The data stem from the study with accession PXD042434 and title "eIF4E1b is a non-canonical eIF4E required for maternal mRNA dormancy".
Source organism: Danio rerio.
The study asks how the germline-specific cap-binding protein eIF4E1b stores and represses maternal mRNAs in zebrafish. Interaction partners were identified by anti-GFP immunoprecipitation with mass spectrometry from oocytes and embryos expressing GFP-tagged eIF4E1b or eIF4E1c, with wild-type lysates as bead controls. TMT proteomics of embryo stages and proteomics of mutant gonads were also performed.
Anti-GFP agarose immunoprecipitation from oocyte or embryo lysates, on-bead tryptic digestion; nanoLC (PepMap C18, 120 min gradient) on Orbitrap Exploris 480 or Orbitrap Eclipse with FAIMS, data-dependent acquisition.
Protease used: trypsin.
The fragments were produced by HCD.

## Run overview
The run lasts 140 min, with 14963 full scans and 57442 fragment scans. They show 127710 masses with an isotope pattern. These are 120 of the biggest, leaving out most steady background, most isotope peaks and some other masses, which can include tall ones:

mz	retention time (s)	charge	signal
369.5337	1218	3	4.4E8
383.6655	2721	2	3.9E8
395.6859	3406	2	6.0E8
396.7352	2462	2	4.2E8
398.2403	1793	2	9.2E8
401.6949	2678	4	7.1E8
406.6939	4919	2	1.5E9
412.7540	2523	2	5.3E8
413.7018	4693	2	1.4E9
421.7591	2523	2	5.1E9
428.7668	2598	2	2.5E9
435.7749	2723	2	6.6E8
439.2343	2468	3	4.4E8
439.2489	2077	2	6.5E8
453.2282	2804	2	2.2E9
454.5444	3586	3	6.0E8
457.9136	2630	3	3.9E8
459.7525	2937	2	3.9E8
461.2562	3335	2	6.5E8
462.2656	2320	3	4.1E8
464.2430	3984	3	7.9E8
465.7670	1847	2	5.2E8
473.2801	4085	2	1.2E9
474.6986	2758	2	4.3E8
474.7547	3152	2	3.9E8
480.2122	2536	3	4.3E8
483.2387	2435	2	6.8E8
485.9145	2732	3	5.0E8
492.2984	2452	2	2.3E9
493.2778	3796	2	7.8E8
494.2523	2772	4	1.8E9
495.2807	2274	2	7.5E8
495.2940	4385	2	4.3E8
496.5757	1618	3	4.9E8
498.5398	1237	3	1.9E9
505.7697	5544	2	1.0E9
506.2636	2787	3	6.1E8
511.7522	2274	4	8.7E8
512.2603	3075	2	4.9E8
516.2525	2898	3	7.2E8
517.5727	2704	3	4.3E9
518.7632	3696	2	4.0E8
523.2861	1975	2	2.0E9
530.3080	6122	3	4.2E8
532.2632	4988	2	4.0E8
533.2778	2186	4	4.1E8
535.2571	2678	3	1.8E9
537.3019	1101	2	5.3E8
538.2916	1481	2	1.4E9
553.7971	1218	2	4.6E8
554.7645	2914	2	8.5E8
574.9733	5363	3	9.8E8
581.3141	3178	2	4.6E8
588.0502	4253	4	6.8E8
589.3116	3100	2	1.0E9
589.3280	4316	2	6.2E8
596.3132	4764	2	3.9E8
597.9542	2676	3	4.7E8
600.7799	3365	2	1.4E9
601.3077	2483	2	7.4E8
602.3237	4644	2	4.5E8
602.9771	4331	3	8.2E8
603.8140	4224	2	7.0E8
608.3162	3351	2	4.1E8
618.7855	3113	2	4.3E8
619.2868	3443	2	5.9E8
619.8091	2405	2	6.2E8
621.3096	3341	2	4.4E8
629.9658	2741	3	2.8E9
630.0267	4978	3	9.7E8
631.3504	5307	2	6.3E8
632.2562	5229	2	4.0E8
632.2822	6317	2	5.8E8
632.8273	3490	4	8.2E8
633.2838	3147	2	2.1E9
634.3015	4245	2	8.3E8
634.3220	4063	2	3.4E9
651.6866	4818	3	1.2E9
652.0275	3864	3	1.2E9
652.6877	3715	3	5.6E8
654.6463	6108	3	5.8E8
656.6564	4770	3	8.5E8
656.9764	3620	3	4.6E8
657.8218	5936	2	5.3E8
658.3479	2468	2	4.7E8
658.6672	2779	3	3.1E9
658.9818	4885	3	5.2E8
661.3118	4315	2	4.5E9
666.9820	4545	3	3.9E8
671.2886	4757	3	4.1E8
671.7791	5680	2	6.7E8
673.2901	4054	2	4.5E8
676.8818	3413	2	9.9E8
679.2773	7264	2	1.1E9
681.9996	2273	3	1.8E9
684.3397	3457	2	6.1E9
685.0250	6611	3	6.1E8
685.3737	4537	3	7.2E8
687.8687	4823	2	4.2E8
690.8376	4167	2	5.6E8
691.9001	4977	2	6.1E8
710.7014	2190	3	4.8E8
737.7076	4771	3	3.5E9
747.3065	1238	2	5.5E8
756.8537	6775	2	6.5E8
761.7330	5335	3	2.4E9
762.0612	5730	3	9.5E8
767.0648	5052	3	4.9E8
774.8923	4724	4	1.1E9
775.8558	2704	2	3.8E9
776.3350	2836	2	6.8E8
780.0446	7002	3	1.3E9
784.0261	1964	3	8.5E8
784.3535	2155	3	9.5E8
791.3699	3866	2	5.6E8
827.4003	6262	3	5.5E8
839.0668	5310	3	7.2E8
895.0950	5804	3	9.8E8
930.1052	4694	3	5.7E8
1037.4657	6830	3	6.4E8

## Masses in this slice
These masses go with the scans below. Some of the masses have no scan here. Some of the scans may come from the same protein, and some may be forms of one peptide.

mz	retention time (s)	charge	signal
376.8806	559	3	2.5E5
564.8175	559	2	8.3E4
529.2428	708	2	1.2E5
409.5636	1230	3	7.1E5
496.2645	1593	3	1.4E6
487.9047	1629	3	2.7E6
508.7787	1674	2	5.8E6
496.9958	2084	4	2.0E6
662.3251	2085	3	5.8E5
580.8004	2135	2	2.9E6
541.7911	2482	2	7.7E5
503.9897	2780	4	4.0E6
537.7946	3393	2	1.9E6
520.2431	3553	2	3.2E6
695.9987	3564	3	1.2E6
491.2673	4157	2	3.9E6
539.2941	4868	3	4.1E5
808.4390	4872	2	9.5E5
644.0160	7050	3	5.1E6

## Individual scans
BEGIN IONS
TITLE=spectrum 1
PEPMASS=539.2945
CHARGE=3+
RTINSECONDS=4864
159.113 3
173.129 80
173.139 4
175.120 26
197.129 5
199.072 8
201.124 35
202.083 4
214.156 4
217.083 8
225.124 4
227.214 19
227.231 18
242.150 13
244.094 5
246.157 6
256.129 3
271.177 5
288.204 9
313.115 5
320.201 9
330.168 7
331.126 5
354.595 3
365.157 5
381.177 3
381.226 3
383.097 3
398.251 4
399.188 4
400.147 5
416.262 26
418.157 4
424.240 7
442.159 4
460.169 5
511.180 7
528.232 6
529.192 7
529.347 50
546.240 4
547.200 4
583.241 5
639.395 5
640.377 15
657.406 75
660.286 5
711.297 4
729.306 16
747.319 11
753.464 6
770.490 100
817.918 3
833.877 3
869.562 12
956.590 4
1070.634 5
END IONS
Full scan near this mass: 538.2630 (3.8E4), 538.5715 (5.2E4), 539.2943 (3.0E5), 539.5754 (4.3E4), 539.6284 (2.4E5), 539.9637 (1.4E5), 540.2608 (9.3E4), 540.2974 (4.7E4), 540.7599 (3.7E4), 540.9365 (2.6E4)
Suggested sequence: SLESENSVLQIQIR
Assignment confidence: near certain
Source protein: Lamin-B1 isoform X1 (lmnb1, A0AC58GIK1)
Annotation:
173.129 a(2)
175.120 y(1)
199.072 int(ES-H2O)
201.124 b(2)
202.083 int(NS)
214.156 int(LQ-CO)
217.083 int(ES)
242.150 int(LQ)
244.094 int(EN)
271.177 y(2)-NH3
288.204 y(2)
313.115 int(SEN-H2O)
330.168 b(3)
331.126 int(SEN)
398.251 y(3)-H2O
399.188 b(4)-H2O
416.262 y(3)
418.157 int(SENS)
460.169 int(ESEN)
528.232 b(5)-H2O
529.347 y(4)
546.240 b(5)
640.377 y(5)-NH3
657.406 y(5)
660.286 b(6)
729.306 b(7)-H2O
747.319 b(7)
753.464 y(6)-NH3
770.490 y(6)
869.562 y(7)
956.590 y(8)
1070.634 y(9)

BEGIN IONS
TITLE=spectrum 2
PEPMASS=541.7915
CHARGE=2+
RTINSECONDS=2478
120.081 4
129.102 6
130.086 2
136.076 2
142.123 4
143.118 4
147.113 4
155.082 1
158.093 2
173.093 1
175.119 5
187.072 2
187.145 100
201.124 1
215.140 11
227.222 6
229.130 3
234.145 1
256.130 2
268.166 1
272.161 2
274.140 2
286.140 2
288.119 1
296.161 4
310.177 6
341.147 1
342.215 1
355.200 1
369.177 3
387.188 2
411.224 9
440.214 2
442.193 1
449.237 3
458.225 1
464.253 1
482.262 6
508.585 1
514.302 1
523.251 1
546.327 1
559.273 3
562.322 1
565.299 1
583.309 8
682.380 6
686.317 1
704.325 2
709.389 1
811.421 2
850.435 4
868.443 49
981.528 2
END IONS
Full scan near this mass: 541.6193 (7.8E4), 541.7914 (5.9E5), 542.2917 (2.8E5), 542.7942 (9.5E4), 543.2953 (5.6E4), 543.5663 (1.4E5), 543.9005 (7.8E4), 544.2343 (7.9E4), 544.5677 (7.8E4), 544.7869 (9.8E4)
Suggested sequence: TIGEVTATYK
Assignment confidence: near certain
Source protein: Lamin-B1 isoform X1 (lmnb1, A0AC58GIK1)
Annotation:
129.102 y(1)-H2O
130.086 y(1)-NH3
136.076 Imm-Y
147.113 y(1)
155.082 int(TA-H2O)
173.093 int(TA)
187.072 int(GE)
187.145 a(2)
201.124 int(VT)
215.140 b(2)
256.130 int(TAT-H2O)
272.161 b(3)
274.140 int(TAT)
286.140 int(GEV)
310.177 y(2)
387.188 int(GEVT)
411.224 y(3)
464.253 y(4)-H2O
482.262 y(4)
565.299 y(5)-H2O
583.309 y(5)
682.380 y(6)
811.421 y(7)
850.435 y(8)-H2O
868.443 y(8)
981.528 y(9)

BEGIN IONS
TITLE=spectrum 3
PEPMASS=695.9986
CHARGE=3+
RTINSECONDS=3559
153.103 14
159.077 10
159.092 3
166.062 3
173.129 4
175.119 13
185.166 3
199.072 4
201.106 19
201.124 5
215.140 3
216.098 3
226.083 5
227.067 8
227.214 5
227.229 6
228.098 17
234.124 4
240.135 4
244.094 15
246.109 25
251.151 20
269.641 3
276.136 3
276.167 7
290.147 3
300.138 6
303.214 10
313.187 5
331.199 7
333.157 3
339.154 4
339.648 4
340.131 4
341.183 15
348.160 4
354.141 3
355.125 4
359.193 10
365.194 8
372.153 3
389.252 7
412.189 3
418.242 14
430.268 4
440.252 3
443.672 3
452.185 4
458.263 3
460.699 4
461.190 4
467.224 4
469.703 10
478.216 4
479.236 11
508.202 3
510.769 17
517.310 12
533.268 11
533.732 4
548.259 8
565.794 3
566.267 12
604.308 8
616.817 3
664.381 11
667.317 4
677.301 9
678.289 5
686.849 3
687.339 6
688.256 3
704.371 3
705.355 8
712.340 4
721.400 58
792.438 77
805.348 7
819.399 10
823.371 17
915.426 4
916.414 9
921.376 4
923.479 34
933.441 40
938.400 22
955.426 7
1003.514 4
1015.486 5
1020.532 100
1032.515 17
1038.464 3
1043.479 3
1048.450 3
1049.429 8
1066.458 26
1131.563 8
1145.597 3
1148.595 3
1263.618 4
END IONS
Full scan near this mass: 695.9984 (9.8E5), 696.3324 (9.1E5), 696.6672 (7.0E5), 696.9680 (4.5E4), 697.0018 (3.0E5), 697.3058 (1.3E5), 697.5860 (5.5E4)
Suggested sequence: LHNNSEQDQPMAGFQLTR
Assignment confidence: near certain
Source protein: Lamin-B1 isoform X1 (lmnb1, A0AC58GIK1)
Annotation:
175.119 y(1)
215.140 int(LT)
216.098 int(QD-CO)
244.094 int(QD)
251.151 b(2)
276.136 int(FQ)
276.167 y(2)
300.138 int(PMA)
333.157 int(GFQ)
339.154 b(6)-H2O²⁺
339.648 b(6)-NH3²⁺
348.160 b(6)²⁺
365.194 b(3)
372.153 int(QDQ)
389.252 y(3)
412.189 b(7)²⁺
460.699 b(8)-H2O²⁺
461.190 b(8)-NH3²⁺
469.703 b(8)²⁺
479.236 b(4)
510.769 y(9)²⁺
517.310 y(4)
533.732 b(9)²⁺
548.259 b(5)-H2O
565.794 y(10)-H2O²⁺
566.267 b(5)
664.381 y(5)
677.301 b(6)-H2O
678.289 b(6)-NH3
687.339 y(12)-H2O²⁺
704.371 y(6)-NH3
721.400 y(6)
792.438 y(7)
823.371 b(7)
921.376 b(8)-NH3
923.479 y(8)
938.400 b(8)
1003.514 y(9)-NH3
1020.532 y(9)
1038.464 a(9)
1048.450 b(9)-H2O
1049.429 b(9)-NH3
1066.458 b(9)
1131.563 y(10)-NH3
1148.595 y(10)
1263.618 y(11)

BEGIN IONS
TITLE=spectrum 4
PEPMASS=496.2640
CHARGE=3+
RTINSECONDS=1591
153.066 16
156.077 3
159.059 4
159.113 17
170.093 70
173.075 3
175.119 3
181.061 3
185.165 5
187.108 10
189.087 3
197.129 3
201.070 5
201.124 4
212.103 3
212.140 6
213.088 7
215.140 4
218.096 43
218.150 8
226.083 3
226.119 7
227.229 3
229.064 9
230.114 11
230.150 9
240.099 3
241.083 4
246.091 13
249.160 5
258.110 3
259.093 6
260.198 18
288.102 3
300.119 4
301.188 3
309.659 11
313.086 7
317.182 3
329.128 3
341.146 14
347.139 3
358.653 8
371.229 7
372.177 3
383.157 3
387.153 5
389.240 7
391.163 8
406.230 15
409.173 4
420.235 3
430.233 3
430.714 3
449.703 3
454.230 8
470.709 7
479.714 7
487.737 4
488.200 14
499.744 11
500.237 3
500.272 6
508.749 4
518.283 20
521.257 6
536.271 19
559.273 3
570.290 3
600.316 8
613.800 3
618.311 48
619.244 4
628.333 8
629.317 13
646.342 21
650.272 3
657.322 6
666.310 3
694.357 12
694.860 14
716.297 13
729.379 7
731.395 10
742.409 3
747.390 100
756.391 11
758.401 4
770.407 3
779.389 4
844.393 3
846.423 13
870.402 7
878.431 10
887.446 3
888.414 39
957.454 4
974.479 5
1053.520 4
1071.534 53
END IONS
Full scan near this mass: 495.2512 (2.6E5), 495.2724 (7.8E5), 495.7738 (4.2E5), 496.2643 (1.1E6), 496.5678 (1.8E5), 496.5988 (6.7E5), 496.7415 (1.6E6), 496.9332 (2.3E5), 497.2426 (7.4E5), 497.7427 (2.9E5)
Suggested sequence: VSTKPQDLPDSTAK
Assignment confidence: near certain
Source protein: Caldesmon 1b isoform X1 (cald1b, A0AC58IVH5)
Annotation:
159.113 a(2)
187.108 b(2)
201.124 y(2)-NH3
218.150 y(2)
300.119 int(PDS)
301.188 y(3)-H2O
309.659 y(6)²⁺
317.182 int(STK)
341.146 int(PQD)
406.230 y(4)
454.230 int(PQDL)
521.257 y(5)
536.271 y(10)²⁺
600.316 y(11)²⁺
618.311 y(6)
666.310 int(PQDLPD)
694.357 y(13)²⁺
694.860 y(13)²⁺ 13C
731.395 y(7)
756.391 b(7)
846.423 y(8)
957.454 y(9)-NH3
974.479 y(9)
1053.520 y(10)-H2O
1071.534 y(10)
Apparently also in the isolation window: ENEVEEAKEEGPK, charge 3, m/z 496.57; its peaks: y(4) 430.233, y(5) 559.273, y(7) 758.401, y(8) 887.446

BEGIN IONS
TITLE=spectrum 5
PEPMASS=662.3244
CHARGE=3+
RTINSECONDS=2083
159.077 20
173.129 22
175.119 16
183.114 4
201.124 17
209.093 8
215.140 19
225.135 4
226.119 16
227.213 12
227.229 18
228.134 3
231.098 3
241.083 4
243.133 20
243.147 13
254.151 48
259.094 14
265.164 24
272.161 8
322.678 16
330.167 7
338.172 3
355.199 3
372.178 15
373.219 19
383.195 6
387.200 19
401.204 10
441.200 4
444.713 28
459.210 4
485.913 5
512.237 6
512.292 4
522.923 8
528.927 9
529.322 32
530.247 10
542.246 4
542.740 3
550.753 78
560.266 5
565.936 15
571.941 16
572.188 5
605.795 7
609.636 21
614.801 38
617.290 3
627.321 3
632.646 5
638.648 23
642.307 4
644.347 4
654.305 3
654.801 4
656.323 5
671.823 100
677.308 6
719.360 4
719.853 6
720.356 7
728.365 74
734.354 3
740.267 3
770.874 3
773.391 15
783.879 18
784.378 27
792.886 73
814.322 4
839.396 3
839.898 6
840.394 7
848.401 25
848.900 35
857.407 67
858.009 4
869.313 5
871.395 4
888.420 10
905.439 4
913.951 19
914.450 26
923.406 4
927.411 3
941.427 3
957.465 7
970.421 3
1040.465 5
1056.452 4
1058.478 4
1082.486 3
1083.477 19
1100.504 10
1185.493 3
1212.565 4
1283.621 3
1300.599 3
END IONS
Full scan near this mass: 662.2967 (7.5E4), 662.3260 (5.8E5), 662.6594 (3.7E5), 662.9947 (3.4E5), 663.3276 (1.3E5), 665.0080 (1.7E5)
Suggested sequence: ASLEEINKPDDEDRPTR
Assignment confidence: near certain
Source protein: Caldesmon 1b isoform X1 (cald1b, A0AC58IVH5)
Annotation:
159.077 b(2)
173.129 int(SL-CO)
175.119 y(1)
183.114 int(SL-H2O)
201.124 int(SL)
215.140 int(LE-CO)
228.134 int(IN)
231.098 int(EE-CO)
241.083 int(EE-H2O)
243.133 int(LE)
243.147 int(NK)
254.151 b(3)-H2O
259.094 int(EE)
265.164 y(4)²⁺
272.161 b(3)
322.678 y(5)²⁺
330.167 int(SLE)
372.178 int(LEE)
373.219 y(3)
383.195 b(4)-H2O
387.200 y(6)²⁺
401.204 b(4)
444.713 y(7)²⁺
459.210 int(SLEE)
512.237 b(5)-H2O
512.292 y(4)-NH3
529.322 y(4)
530.247 b(5)
542.246 y(9)-NH3²⁺
550.753 y(9)²⁺
571.941 y(14)³⁺
572.188 int(PDDED)
605.795 y(10)-H2O²⁺
609.636 y(15)³⁺
614.801 y(10)²⁺
627.321 y(5)-NH3
638.648 y(16)³⁺
644.347 y(5)
656.323 precursor-H2O³⁺
671.823 y(11)²⁺
719.360 y(12)-H2O²⁺
719.853 y(12)-NH3²⁺
720.356 y(12)-NH3²⁺ 13C
728.365 y(12)²⁺
773.391 y(6)
783.879 y(13)-H2O²⁺
784.378 y(13)-NH3²⁺
792.886 y(13)²⁺
848.401 y(14)-H2O²⁺
848.900 y(14)-NH3²⁺
857.407 y(14)²⁺
871.395 y(7)-NH3
888.420 y(7)
905.439 y(15)-NH3²⁺
913.951 y(15)²⁺
914.450 y(15)²⁺ 13C
957.465 y(16)²⁺
1082.486 y(9)-H2O
1083.477 y(9)-NH3
1100.504 y(9)

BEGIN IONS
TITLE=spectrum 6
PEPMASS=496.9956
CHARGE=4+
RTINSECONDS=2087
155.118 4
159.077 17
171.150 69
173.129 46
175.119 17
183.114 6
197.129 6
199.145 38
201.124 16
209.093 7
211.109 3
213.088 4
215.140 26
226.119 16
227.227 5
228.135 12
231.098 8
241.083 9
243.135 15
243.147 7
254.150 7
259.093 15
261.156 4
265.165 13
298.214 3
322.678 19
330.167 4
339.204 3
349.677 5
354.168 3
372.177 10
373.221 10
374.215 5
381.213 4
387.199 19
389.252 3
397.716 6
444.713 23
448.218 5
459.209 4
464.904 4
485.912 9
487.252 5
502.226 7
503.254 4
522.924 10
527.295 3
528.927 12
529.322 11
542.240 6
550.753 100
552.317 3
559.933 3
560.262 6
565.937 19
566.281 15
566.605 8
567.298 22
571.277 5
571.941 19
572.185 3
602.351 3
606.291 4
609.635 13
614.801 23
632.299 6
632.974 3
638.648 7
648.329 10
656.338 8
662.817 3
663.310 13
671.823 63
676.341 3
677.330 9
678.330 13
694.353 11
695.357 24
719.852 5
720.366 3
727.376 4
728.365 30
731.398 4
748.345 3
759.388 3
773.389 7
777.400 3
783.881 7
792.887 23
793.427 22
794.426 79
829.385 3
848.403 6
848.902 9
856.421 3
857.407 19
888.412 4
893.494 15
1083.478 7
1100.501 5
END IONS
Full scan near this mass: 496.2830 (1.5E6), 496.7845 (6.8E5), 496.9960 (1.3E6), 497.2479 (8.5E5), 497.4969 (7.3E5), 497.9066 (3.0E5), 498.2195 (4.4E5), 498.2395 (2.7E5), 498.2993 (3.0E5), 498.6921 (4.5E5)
The same neutral mass as scan 5, in a different charge state and at about the same time. Recurring here: scan 5's y(10)²⁺, y(11)²⁺, y(12)²⁺, y(13)²⁺, y(14)²⁺, y(14)³⁺, y(15)³⁺ and y(16)³⁺.
Suggested sequence: ASLEEINKPDDEDRPTR
Assignment confidence: near certain
Source protein: Caldesmon 1b isoform X1 (cald1b, A0AC58IVH5)
Annotation:
159.077 b(2)
173.129 int(SL-CO)
175.119 y(1)
183.114 int(SL-H2O)
201.124 int(SL)
213.088 int(PD)
215.140 int(LE-CO)
228.135 int(IN)
231.098 int(EE-CO)
241.083 int(EE-H2O)
243.135 int(LE)
243.147 int(NK)
254.150 b(3)-H2O
259.093 int(EE)
265.165 y(4)²⁺
322.678 y(5)²⁺
330.167 int(SLE)
354.168 int(LEE-H2O)
372.177 int(LEE)
373.221 y(3)
387.199 y(6)²⁺
444.713 y(7)²⁺
448.218 y(11)³⁺
459.209 int(SLEE)
485.912 y(12)³⁺
502.226 y(8)²⁺
528.927 y(13)³⁺
529.322 y(4)
542.240 y(9)-NH3²⁺
550.753 y(9)²⁺
571.941 y(14)³⁺
572.185 int(PDDED)
606.291 y(10)-NH3²⁺
609.635 y(15)³⁺
614.801 y(10)²⁺
638.648 y(16)³⁺
662.817 y(11)-H2O²⁺
663.310 y(11)-NH3²⁺
671.823 y(11)²⁺
719.852 y(12)-NH3²⁺
728.365 y(12)²⁺
773.389 y(6)
783.881 y(13)-H2O²⁺
792.887 y(13)²⁺
848.403 y(14)-H2O²⁺
848.902 y(14)-NH3²⁺
857.407 y(14)²⁺
888.412 y(7)
1083.478 y(9)-NH3
1100.501 y(9)
Apparently also in the isolation window: VVVQGQSFK, charge 2, m/z 496.28; its peaks: b(2) 199.145, b(3) 298.214, y(3) 381.213, y(6) 694.353, y(7) 793.427

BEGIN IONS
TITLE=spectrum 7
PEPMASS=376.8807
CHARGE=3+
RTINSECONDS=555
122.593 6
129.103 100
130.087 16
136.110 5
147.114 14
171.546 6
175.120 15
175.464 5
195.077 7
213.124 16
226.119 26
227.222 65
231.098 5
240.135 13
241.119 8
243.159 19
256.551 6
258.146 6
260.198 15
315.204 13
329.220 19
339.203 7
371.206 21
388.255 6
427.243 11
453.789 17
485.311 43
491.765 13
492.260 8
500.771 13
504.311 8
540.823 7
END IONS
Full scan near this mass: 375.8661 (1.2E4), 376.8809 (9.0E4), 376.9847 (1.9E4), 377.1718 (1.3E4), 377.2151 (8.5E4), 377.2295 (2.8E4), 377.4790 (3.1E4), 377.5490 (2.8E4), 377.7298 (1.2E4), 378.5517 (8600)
Suggested sequence: KEEEKPQLK
Assignment confidence: near certain
Source protein: Caldesmon 1b isoform X1 (cald1b, A0AC58IVH5)
Annotation:
129.103 y(1)-H2O
130.087 y(1)-NH3
147.114 y(1)
240.135 b(2)-H2O
241.119 b(2)-NH3
243.159 y(4)²⁺
258.146 b(2)
260.198 y(2)
339.203 int(PQL)
371.206 precursor-NH3³⁺
388.255 y(3)
427.243 y(7)-H2O²⁺
485.311 y(4)
491.765 b(8)²⁺
492.260 y(8)-NH3²⁺
500.771 y(8)²⁺

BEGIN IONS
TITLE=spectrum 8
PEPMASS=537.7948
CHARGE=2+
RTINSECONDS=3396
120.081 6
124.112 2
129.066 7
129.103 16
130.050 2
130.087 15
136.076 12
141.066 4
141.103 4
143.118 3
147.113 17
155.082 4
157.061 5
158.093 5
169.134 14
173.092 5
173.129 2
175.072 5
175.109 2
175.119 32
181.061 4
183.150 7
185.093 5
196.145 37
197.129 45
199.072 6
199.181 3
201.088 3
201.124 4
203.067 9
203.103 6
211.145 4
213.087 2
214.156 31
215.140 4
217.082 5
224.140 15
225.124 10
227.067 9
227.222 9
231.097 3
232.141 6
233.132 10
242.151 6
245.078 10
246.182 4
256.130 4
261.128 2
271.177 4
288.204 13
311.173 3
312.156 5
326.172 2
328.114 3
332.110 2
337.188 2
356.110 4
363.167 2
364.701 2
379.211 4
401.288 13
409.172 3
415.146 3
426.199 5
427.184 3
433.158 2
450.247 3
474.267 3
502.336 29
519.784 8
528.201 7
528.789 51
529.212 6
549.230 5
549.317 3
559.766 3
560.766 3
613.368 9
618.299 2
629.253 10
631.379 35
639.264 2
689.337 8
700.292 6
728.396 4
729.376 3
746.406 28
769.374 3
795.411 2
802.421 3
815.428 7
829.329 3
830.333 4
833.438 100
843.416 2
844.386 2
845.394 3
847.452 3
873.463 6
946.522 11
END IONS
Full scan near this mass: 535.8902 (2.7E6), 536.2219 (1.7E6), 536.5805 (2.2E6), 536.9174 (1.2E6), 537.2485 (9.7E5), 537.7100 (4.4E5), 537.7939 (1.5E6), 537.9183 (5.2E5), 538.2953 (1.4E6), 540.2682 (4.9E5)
Suggested sequence: QLSDETLLR
Assignment confidence: near certain
Source protein: Lamin-B1 isoform X1 (lmnb1, A0AC58GIK1)
Annotation:
158.093 y(1)-NH3
173.129 int(LS-CO)
175.072 int(SD-CO)
175.119 y(1)
197.129 int(TL-H2O)
201.124 int(LS)
203.067 int(SD)
203.103 int(ET-CO)
213.087 int(ET-H2O)
214.156 a(2)
215.140 int(TL)
217.082 int(DE-CO)
224.140 b(2)-H2O
225.124 b(2)-NH3
227.067 int(DE-H2O)
231.097 int(ET)
242.151 b(2)
245.078 int(DE)
271.177 y(2)-NH3
288.204 y(2)
311.173 b(3)-H2O
312.156 b(3)-NH3
332.110 int(SDE)
364.701 y(6)-H2O²⁺
401.288 y(3)
426.199 b(4)-H2O
427.184 b(4)-NH3
433.158 int(SDET)
502.336 y(4)
528.789 precursor-H2O²⁺
613.368 y(5)-H2O
631.379 y(5)
728.396 y(6)-H2O
729.376 y(6)-NH3
746.406 y(6)
769.374 b(7)-H2O
815.428 y(7)-H2O
833.438 y(7)
946.522 y(8)

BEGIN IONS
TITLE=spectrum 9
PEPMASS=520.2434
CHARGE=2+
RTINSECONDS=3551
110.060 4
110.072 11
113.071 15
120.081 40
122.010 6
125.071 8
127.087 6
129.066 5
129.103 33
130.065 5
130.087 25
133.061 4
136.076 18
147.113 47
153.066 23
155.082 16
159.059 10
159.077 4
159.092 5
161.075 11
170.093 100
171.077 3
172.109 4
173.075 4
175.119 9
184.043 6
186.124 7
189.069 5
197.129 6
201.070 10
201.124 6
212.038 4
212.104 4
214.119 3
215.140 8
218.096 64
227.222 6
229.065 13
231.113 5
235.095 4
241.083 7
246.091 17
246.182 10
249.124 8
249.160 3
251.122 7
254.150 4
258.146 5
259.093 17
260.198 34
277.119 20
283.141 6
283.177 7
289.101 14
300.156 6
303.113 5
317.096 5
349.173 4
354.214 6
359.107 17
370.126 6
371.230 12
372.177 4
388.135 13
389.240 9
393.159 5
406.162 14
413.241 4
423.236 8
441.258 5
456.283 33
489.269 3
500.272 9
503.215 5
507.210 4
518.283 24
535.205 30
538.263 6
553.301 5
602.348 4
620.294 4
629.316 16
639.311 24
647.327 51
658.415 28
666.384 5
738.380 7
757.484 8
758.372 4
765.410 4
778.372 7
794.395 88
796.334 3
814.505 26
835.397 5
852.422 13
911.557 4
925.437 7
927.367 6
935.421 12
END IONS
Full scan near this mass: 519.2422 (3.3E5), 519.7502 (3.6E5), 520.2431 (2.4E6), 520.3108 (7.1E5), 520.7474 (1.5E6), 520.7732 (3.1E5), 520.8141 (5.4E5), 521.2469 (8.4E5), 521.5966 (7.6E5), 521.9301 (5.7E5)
Suggested sequence: NMFEEEIK
Assignment confidence: near certain
Source protein: Lamin-B1 isoform X1 (lmnb1, A0AC58GIK1)
Annotation:
120.081 Imm-F
129.103 y(1)-H2O
130.087 y(1)-NH3
147.113 y(1)
218.096 a(2)
229.065 b(2)-NH3
246.091 b(2)
260.198 y(2)
370.126 int(EEE-H2O)
371.230 y(3)-H2O
372.177 int(EEI)
388.135 int(EEE)
389.240 y(3)
393.159 b(3)
406.162 int(FEE)
500.272 y(4)-H2O
518.283 y(4)
535.205 int(FEEE)
629.316 y(5)-H2O
647.327 y(5)
794.395 y(6)
925.437 y(7)

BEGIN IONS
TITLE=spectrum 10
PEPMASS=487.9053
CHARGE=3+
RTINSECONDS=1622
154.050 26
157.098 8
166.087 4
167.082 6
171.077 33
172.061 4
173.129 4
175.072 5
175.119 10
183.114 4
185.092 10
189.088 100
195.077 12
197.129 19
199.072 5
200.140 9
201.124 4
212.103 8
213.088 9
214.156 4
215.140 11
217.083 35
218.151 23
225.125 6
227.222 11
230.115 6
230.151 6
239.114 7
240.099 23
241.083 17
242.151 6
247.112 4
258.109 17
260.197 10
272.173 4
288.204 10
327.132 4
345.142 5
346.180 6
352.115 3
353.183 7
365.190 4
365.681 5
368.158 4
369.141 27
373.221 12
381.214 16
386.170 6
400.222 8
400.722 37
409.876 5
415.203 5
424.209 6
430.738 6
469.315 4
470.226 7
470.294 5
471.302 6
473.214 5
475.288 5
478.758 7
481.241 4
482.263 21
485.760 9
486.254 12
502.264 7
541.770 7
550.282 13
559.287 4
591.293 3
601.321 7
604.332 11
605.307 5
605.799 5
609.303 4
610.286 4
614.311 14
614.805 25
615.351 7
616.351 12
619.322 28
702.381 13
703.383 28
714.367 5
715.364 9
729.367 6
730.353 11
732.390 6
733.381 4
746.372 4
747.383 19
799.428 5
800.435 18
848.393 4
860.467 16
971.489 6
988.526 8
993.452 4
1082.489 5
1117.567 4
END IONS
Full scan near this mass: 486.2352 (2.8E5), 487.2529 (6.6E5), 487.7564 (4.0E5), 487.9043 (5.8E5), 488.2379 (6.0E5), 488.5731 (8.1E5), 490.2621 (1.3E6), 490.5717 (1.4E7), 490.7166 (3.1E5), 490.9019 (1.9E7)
Suggested sequence: SEQEQLQHTYAK
Assignment confidence: near certain
Source protein: Lamin-B1 isoform X1 (lmnb1, A0AC58GIK1)
Annotation:
189.088 a(2)
199.072 b(2)-H2O
200.140 y(2)-H2O
201.124 y(2)-NH3
217.083 b(2)
218.151 y(2)
327.132 b(3)-H2O
345.142 b(3)
365.190 y(6)-H2O²⁺
365.681 y(6)-NH3²⁺
368.158 int(QEQ-H2O)
381.214 y(3)
386.170 int(QEQ)
430.738 y(7)²⁺
473.214 int(HTYA)
482.263 y(4)
485.760 y(8)-H2O²⁺
486.254 y(8)-NH3²⁺
550.282 y(9)-H2O²⁺
559.287 y(9)²⁺
614.311 y(10)-H2O²⁺
614.805 y(10)-NH3²⁺
619.322 y(5)
729.367 y(6)-H2O
730.353 y(6)-NH3
747.383 y(6)
860.467 y(7)
988.526 y(8)
1117.567 y(9)

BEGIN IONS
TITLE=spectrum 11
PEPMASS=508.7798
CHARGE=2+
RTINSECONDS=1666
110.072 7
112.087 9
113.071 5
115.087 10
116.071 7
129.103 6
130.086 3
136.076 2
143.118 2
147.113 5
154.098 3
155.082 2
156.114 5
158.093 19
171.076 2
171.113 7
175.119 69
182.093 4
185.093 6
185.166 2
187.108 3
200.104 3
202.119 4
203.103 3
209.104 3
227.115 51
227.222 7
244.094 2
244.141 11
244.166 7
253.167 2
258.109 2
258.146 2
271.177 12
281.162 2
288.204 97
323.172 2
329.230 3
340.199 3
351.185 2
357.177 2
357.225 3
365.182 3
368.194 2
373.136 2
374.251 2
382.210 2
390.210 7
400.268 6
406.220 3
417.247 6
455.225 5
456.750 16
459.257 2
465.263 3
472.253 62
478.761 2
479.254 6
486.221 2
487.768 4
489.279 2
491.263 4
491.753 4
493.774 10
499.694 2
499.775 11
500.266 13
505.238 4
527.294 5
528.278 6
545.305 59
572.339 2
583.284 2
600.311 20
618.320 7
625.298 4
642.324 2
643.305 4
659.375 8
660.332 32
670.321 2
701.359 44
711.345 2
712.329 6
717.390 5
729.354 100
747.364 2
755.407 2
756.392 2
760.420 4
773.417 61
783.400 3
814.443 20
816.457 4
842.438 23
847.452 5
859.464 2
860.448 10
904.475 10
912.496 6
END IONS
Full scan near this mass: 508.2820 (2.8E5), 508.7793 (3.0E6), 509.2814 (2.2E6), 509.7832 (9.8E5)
Suggested sequence: SRLDQELR
Assignment confidence: near certain
Source protein: Small ribosomal subunit protein uS4 (rps9, Q6P5M3)
Annotation:
112.087 Imm-R-NH3
158.093 y(1)-NH3
175.119 y(1)
227.115 b(2)-NH3
244.094 int(DQ)
244.141 b(2)
258.109 int(QE)
271.177 y(2)-NH3
288.204 y(2)
329.230 a(3)
340.199 b(3)-NH3
357.177 int(LDQ)
357.225 b(3)
365.182 b(6)²⁺
373.136 int(DQE)
417.247 y(3)
455.225 b(4)-NH3
456.750 y(7)-NH3²⁺
465.263 y(7)²⁺
472.253 b(4)
486.221 int(LDQE)
499.775 precursor-H2O²⁺
500.266 precursor-NH3²⁺
527.294 y(4)-H2O
528.278 y(4)-NH3
545.305 y(4)
583.284 b(5)-NH3
600.311 b(5)
642.324 y(5)-H2O
643.305 y(5)-NH3
660.332 y(5)
701.359 a(6)
711.345 b(6)-H2O
712.329 b(6)-NH3
729.354 b(6)
755.407 y(6)-H2O
756.392 y(6)-NH3
773.417 y(6)
814.443 a(7)
842.438 b(7)
912.496 y(7)-NH3

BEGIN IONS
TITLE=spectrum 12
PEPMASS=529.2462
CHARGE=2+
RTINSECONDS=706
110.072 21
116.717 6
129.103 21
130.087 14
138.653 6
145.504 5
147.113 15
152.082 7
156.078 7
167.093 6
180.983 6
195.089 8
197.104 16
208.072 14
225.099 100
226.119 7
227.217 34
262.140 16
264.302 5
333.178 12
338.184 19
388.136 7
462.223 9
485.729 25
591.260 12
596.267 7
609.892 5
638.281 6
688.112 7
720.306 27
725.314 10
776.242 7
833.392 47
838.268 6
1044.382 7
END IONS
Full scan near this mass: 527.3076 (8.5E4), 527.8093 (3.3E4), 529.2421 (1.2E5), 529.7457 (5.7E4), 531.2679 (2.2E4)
Suggested sequence: SHLEEEADK
Assignment confidence: near certain
Source protein: Phosducin-like (pdcl, F1QTL0)
Annotation:
110.072 Imm-H
129.103 y(1)-H2O
130.087 y(1)-NH3
147.113 y(1)
197.104 a(2)
225.099 b(2)
262.140 y(2)
333.178 y(3)
338.184 b(3)
388.136 int(EEE)
462.223 y(4)
485.729 y(8)²⁺
591.260 y(5)
596.267 b(5)
720.306 y(6)
725.314 b(6)
833.392 y(7)

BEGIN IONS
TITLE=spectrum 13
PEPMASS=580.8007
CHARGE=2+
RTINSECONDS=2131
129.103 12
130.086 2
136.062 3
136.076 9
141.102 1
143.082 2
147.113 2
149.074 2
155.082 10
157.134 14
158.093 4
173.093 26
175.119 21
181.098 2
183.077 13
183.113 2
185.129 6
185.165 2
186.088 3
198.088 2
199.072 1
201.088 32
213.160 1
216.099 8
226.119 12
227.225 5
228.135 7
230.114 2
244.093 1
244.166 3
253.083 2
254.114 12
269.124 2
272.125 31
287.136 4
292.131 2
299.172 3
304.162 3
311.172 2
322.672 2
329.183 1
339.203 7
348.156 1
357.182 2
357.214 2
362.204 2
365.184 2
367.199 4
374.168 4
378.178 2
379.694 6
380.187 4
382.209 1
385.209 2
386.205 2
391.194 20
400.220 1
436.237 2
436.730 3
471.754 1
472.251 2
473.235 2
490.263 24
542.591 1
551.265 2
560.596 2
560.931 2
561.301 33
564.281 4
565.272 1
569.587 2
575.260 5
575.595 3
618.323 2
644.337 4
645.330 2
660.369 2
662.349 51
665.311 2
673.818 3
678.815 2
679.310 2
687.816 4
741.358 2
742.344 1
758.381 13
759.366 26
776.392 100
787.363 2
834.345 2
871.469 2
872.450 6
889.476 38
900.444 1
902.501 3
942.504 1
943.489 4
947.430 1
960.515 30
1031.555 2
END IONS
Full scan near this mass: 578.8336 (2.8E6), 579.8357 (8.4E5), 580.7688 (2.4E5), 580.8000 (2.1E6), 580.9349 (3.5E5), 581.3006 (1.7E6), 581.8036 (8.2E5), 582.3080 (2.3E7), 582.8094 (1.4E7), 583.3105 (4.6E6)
Suggested sequence: EAALNTAVSER
Assignment confidence: near certain
Source protein: Lamin-B1 isoform X1 (lmnb1, A0AC58GIK1)
Annotation:
143.082 int(AA)
157.134 int(AL-CO)
158.093 y(1)-NH3
173.093 a(2)
175.119 y(1)
183.077 b(2)-H2O
185.129 int(AL)
198.088 int(NT-H2O)
201.088 b(2)
216.099 int(NT)
228.135 int(LN)
254.114 b(3)-H2O
272.125 b(3)
287.136 y(2)-NH3
299.172 int(ALN)
304.162 y(2)
311.172 int(LNT-H2O)
322.672 y(6)-H2O²⁺
329.183 int(LNT)
357.214 a(4)
367.199 b(4)-H2O
374.168 y(3)-NH3
379.694 y(7)-H2O²⁺
380.187 y(7)-NH3²⁺
385.209 b(4)
386.205 int(NTAV)
391.194 y(3)
400.220 int(ALNT)
436.237 y(8)-H2O²⁺
436.730 y(8)-NH3²⁺
471.754 y(9)-H2O²⁺
472.251 y(4)-H2O
473.235 y(4)-NH3
490.263 y(4)
561.301 y(5)
644.337 y(6)-H2O
662.349 y(6)
758.381 y(7)-H2O
759.366 y(7)-NH3
776.392 y(7)
871.469 y(8)-H2O
872.450 y(8)-NH3
889.476 y(8)
942.504 y(9)-H2O
943.489 y(9)-NH3
960.515 y(9)
1031.555 y(10)

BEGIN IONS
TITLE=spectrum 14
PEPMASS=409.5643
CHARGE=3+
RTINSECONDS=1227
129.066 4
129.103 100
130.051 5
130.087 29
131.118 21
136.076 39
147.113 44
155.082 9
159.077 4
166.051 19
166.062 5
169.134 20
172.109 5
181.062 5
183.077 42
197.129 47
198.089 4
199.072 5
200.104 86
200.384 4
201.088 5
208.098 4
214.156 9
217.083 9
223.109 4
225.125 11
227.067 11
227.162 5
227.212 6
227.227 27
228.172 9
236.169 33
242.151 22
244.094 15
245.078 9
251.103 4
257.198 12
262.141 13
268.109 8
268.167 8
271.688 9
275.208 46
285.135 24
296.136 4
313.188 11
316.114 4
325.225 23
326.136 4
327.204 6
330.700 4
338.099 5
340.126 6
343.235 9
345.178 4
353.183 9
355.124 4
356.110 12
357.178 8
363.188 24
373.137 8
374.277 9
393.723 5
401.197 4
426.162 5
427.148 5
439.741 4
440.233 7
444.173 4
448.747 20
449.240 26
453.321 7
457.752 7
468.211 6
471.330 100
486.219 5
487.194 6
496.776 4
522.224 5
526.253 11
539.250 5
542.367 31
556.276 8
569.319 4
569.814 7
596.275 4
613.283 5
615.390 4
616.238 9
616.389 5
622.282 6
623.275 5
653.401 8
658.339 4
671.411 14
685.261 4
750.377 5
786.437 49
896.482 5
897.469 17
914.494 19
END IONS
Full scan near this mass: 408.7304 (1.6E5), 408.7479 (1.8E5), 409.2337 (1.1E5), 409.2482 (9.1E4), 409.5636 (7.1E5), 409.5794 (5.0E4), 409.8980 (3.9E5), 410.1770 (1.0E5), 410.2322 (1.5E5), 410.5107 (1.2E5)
Suggested sequence: AQIQDEAPVKK
Assignment confidence: near certain
Source protein: Caldesmon 1b isoform X1 (cald1b, A0AC58IVH5)
Annotation:
129.103 y(1)-H2O
130.087 y(1)-NH3
147.113 y(1)
169.134 int(PV-CO)
172.109 a(2)
183.077 b(2)-NH3
197.129 int(PV)
200.104 b(2)
201.088 int(EA)
214.156 int(QI-CO)
217.083 int(DE-CO)
227.067 int(DE-H2O)
228.172 int(VK)
236.169 y(4)²⁺
242.151 int(QI)
244.094 int(QD)
245.078 int(DE)
257.198 y(2)-H2O
268.167 int(APV)
271.688 y(5)²⁺
275.208 y(2)
313.188 b(3)
316.114 int(DEA)
325.225 int(PVK)
327.204 y(6)-H2O²⁺
355.124 int(QDE-H2O)
357.178 int(IQD)
373.137 int(QDE)
374.277 y(3)
393.723 y(7)²⁺
444.173 int(QDEA)
448.747 y(8)-H2O²⁺
449.240 y(8)-NH3²⁺
453.321 y(4)-H2O
457.752 y(8)²⁺
471.330 y(4)
486.219 int(IQDE)
539.250 b(5)-NH3
542.367 y(5)
556.276 b(5)
569.319 y(10)-H2O²⁺
569.814 y(10)-NH3²⁺
653.401 y(6)-H2O
671.411 y(6)
786.437 y(7)
896.482 y(8)-H2O
897.469 y(8)-NH3
914.494 y(8)

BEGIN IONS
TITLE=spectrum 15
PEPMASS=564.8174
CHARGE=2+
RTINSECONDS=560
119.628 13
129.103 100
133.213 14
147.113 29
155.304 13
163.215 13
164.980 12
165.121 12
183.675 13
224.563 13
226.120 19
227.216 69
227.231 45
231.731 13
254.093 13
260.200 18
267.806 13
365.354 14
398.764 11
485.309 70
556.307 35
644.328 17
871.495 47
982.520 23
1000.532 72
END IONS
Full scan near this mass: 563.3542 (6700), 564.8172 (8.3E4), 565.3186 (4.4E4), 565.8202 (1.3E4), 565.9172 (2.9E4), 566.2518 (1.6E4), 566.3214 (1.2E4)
The same neutral mass as scan 7, at another charge and at about the same time. The peaks in common include that scan's y(1), y(2) and y(4).
Suggested sequence: KEEEKPQLK
Assignment confidence: near certain
Source protein: Caldesmon 1b isoform X1 (cald1b, A0AC58IVH5)
Annotation:
129.103 y(1)-H2O
147.113 y(1)
226.120 int(PQ)
260.200 y(2)
485.309 y(4)
556.307 precursor-NH3²⁺
644.328 b(5)
871.495 y(7)
982.520 b(8)
1000.532 y(8)

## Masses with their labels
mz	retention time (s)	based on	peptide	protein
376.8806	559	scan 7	KEEEKPQLK	cald1b
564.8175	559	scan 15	KEEEKPQLK	cald1b
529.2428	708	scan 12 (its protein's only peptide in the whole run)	SHLEEEADK	pdcl (rests on one peptide)
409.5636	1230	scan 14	AQIQDEAPVKK	cald1b
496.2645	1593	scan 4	VSTKPQDLPDSTAK	cald1b
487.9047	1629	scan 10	SEQEQLQHTYAK	lmnb1
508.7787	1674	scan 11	SRLDQELR	rps9
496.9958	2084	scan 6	ASLEEINKPDDEDRPTR	cald1b
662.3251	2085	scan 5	ASLEEINKPDDEDRPTR	cald1b
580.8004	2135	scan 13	EAALNTAVSER	lmnb1
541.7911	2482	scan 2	TIGEVTATYK	lmnb1
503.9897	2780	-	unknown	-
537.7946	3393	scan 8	QLSDETLLR	lmnb1
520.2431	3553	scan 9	NMFEEEIK	lmnb1
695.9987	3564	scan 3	LHNNSEQDQPMAGFQLTR	lmnb1
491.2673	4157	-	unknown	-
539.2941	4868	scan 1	SLESENSVLQIQIR	lmnb1
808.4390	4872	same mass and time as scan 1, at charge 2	SLESENSVLQIQIR	lmnb1
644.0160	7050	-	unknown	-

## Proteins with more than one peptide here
- Scans 1, 2, 3, 8, 9, 10 and 13: 7 peptides of Lamin-B1 isoform X1 (lmnb1, A0AC58GIK1). These scans cover residues 53-66, 113-124, 147-157, 184-192, 211-218 and 457-484 of its 588 residues.
- Scans 4, 5, 6, 7, 14 and 15: 4 peptides of Caldesmon 1b isoform X1 (cald1b, A0AC58IVH5). These scans cover residues 190-206, 304-314, 350-358 and 460-473 of its 778 residues.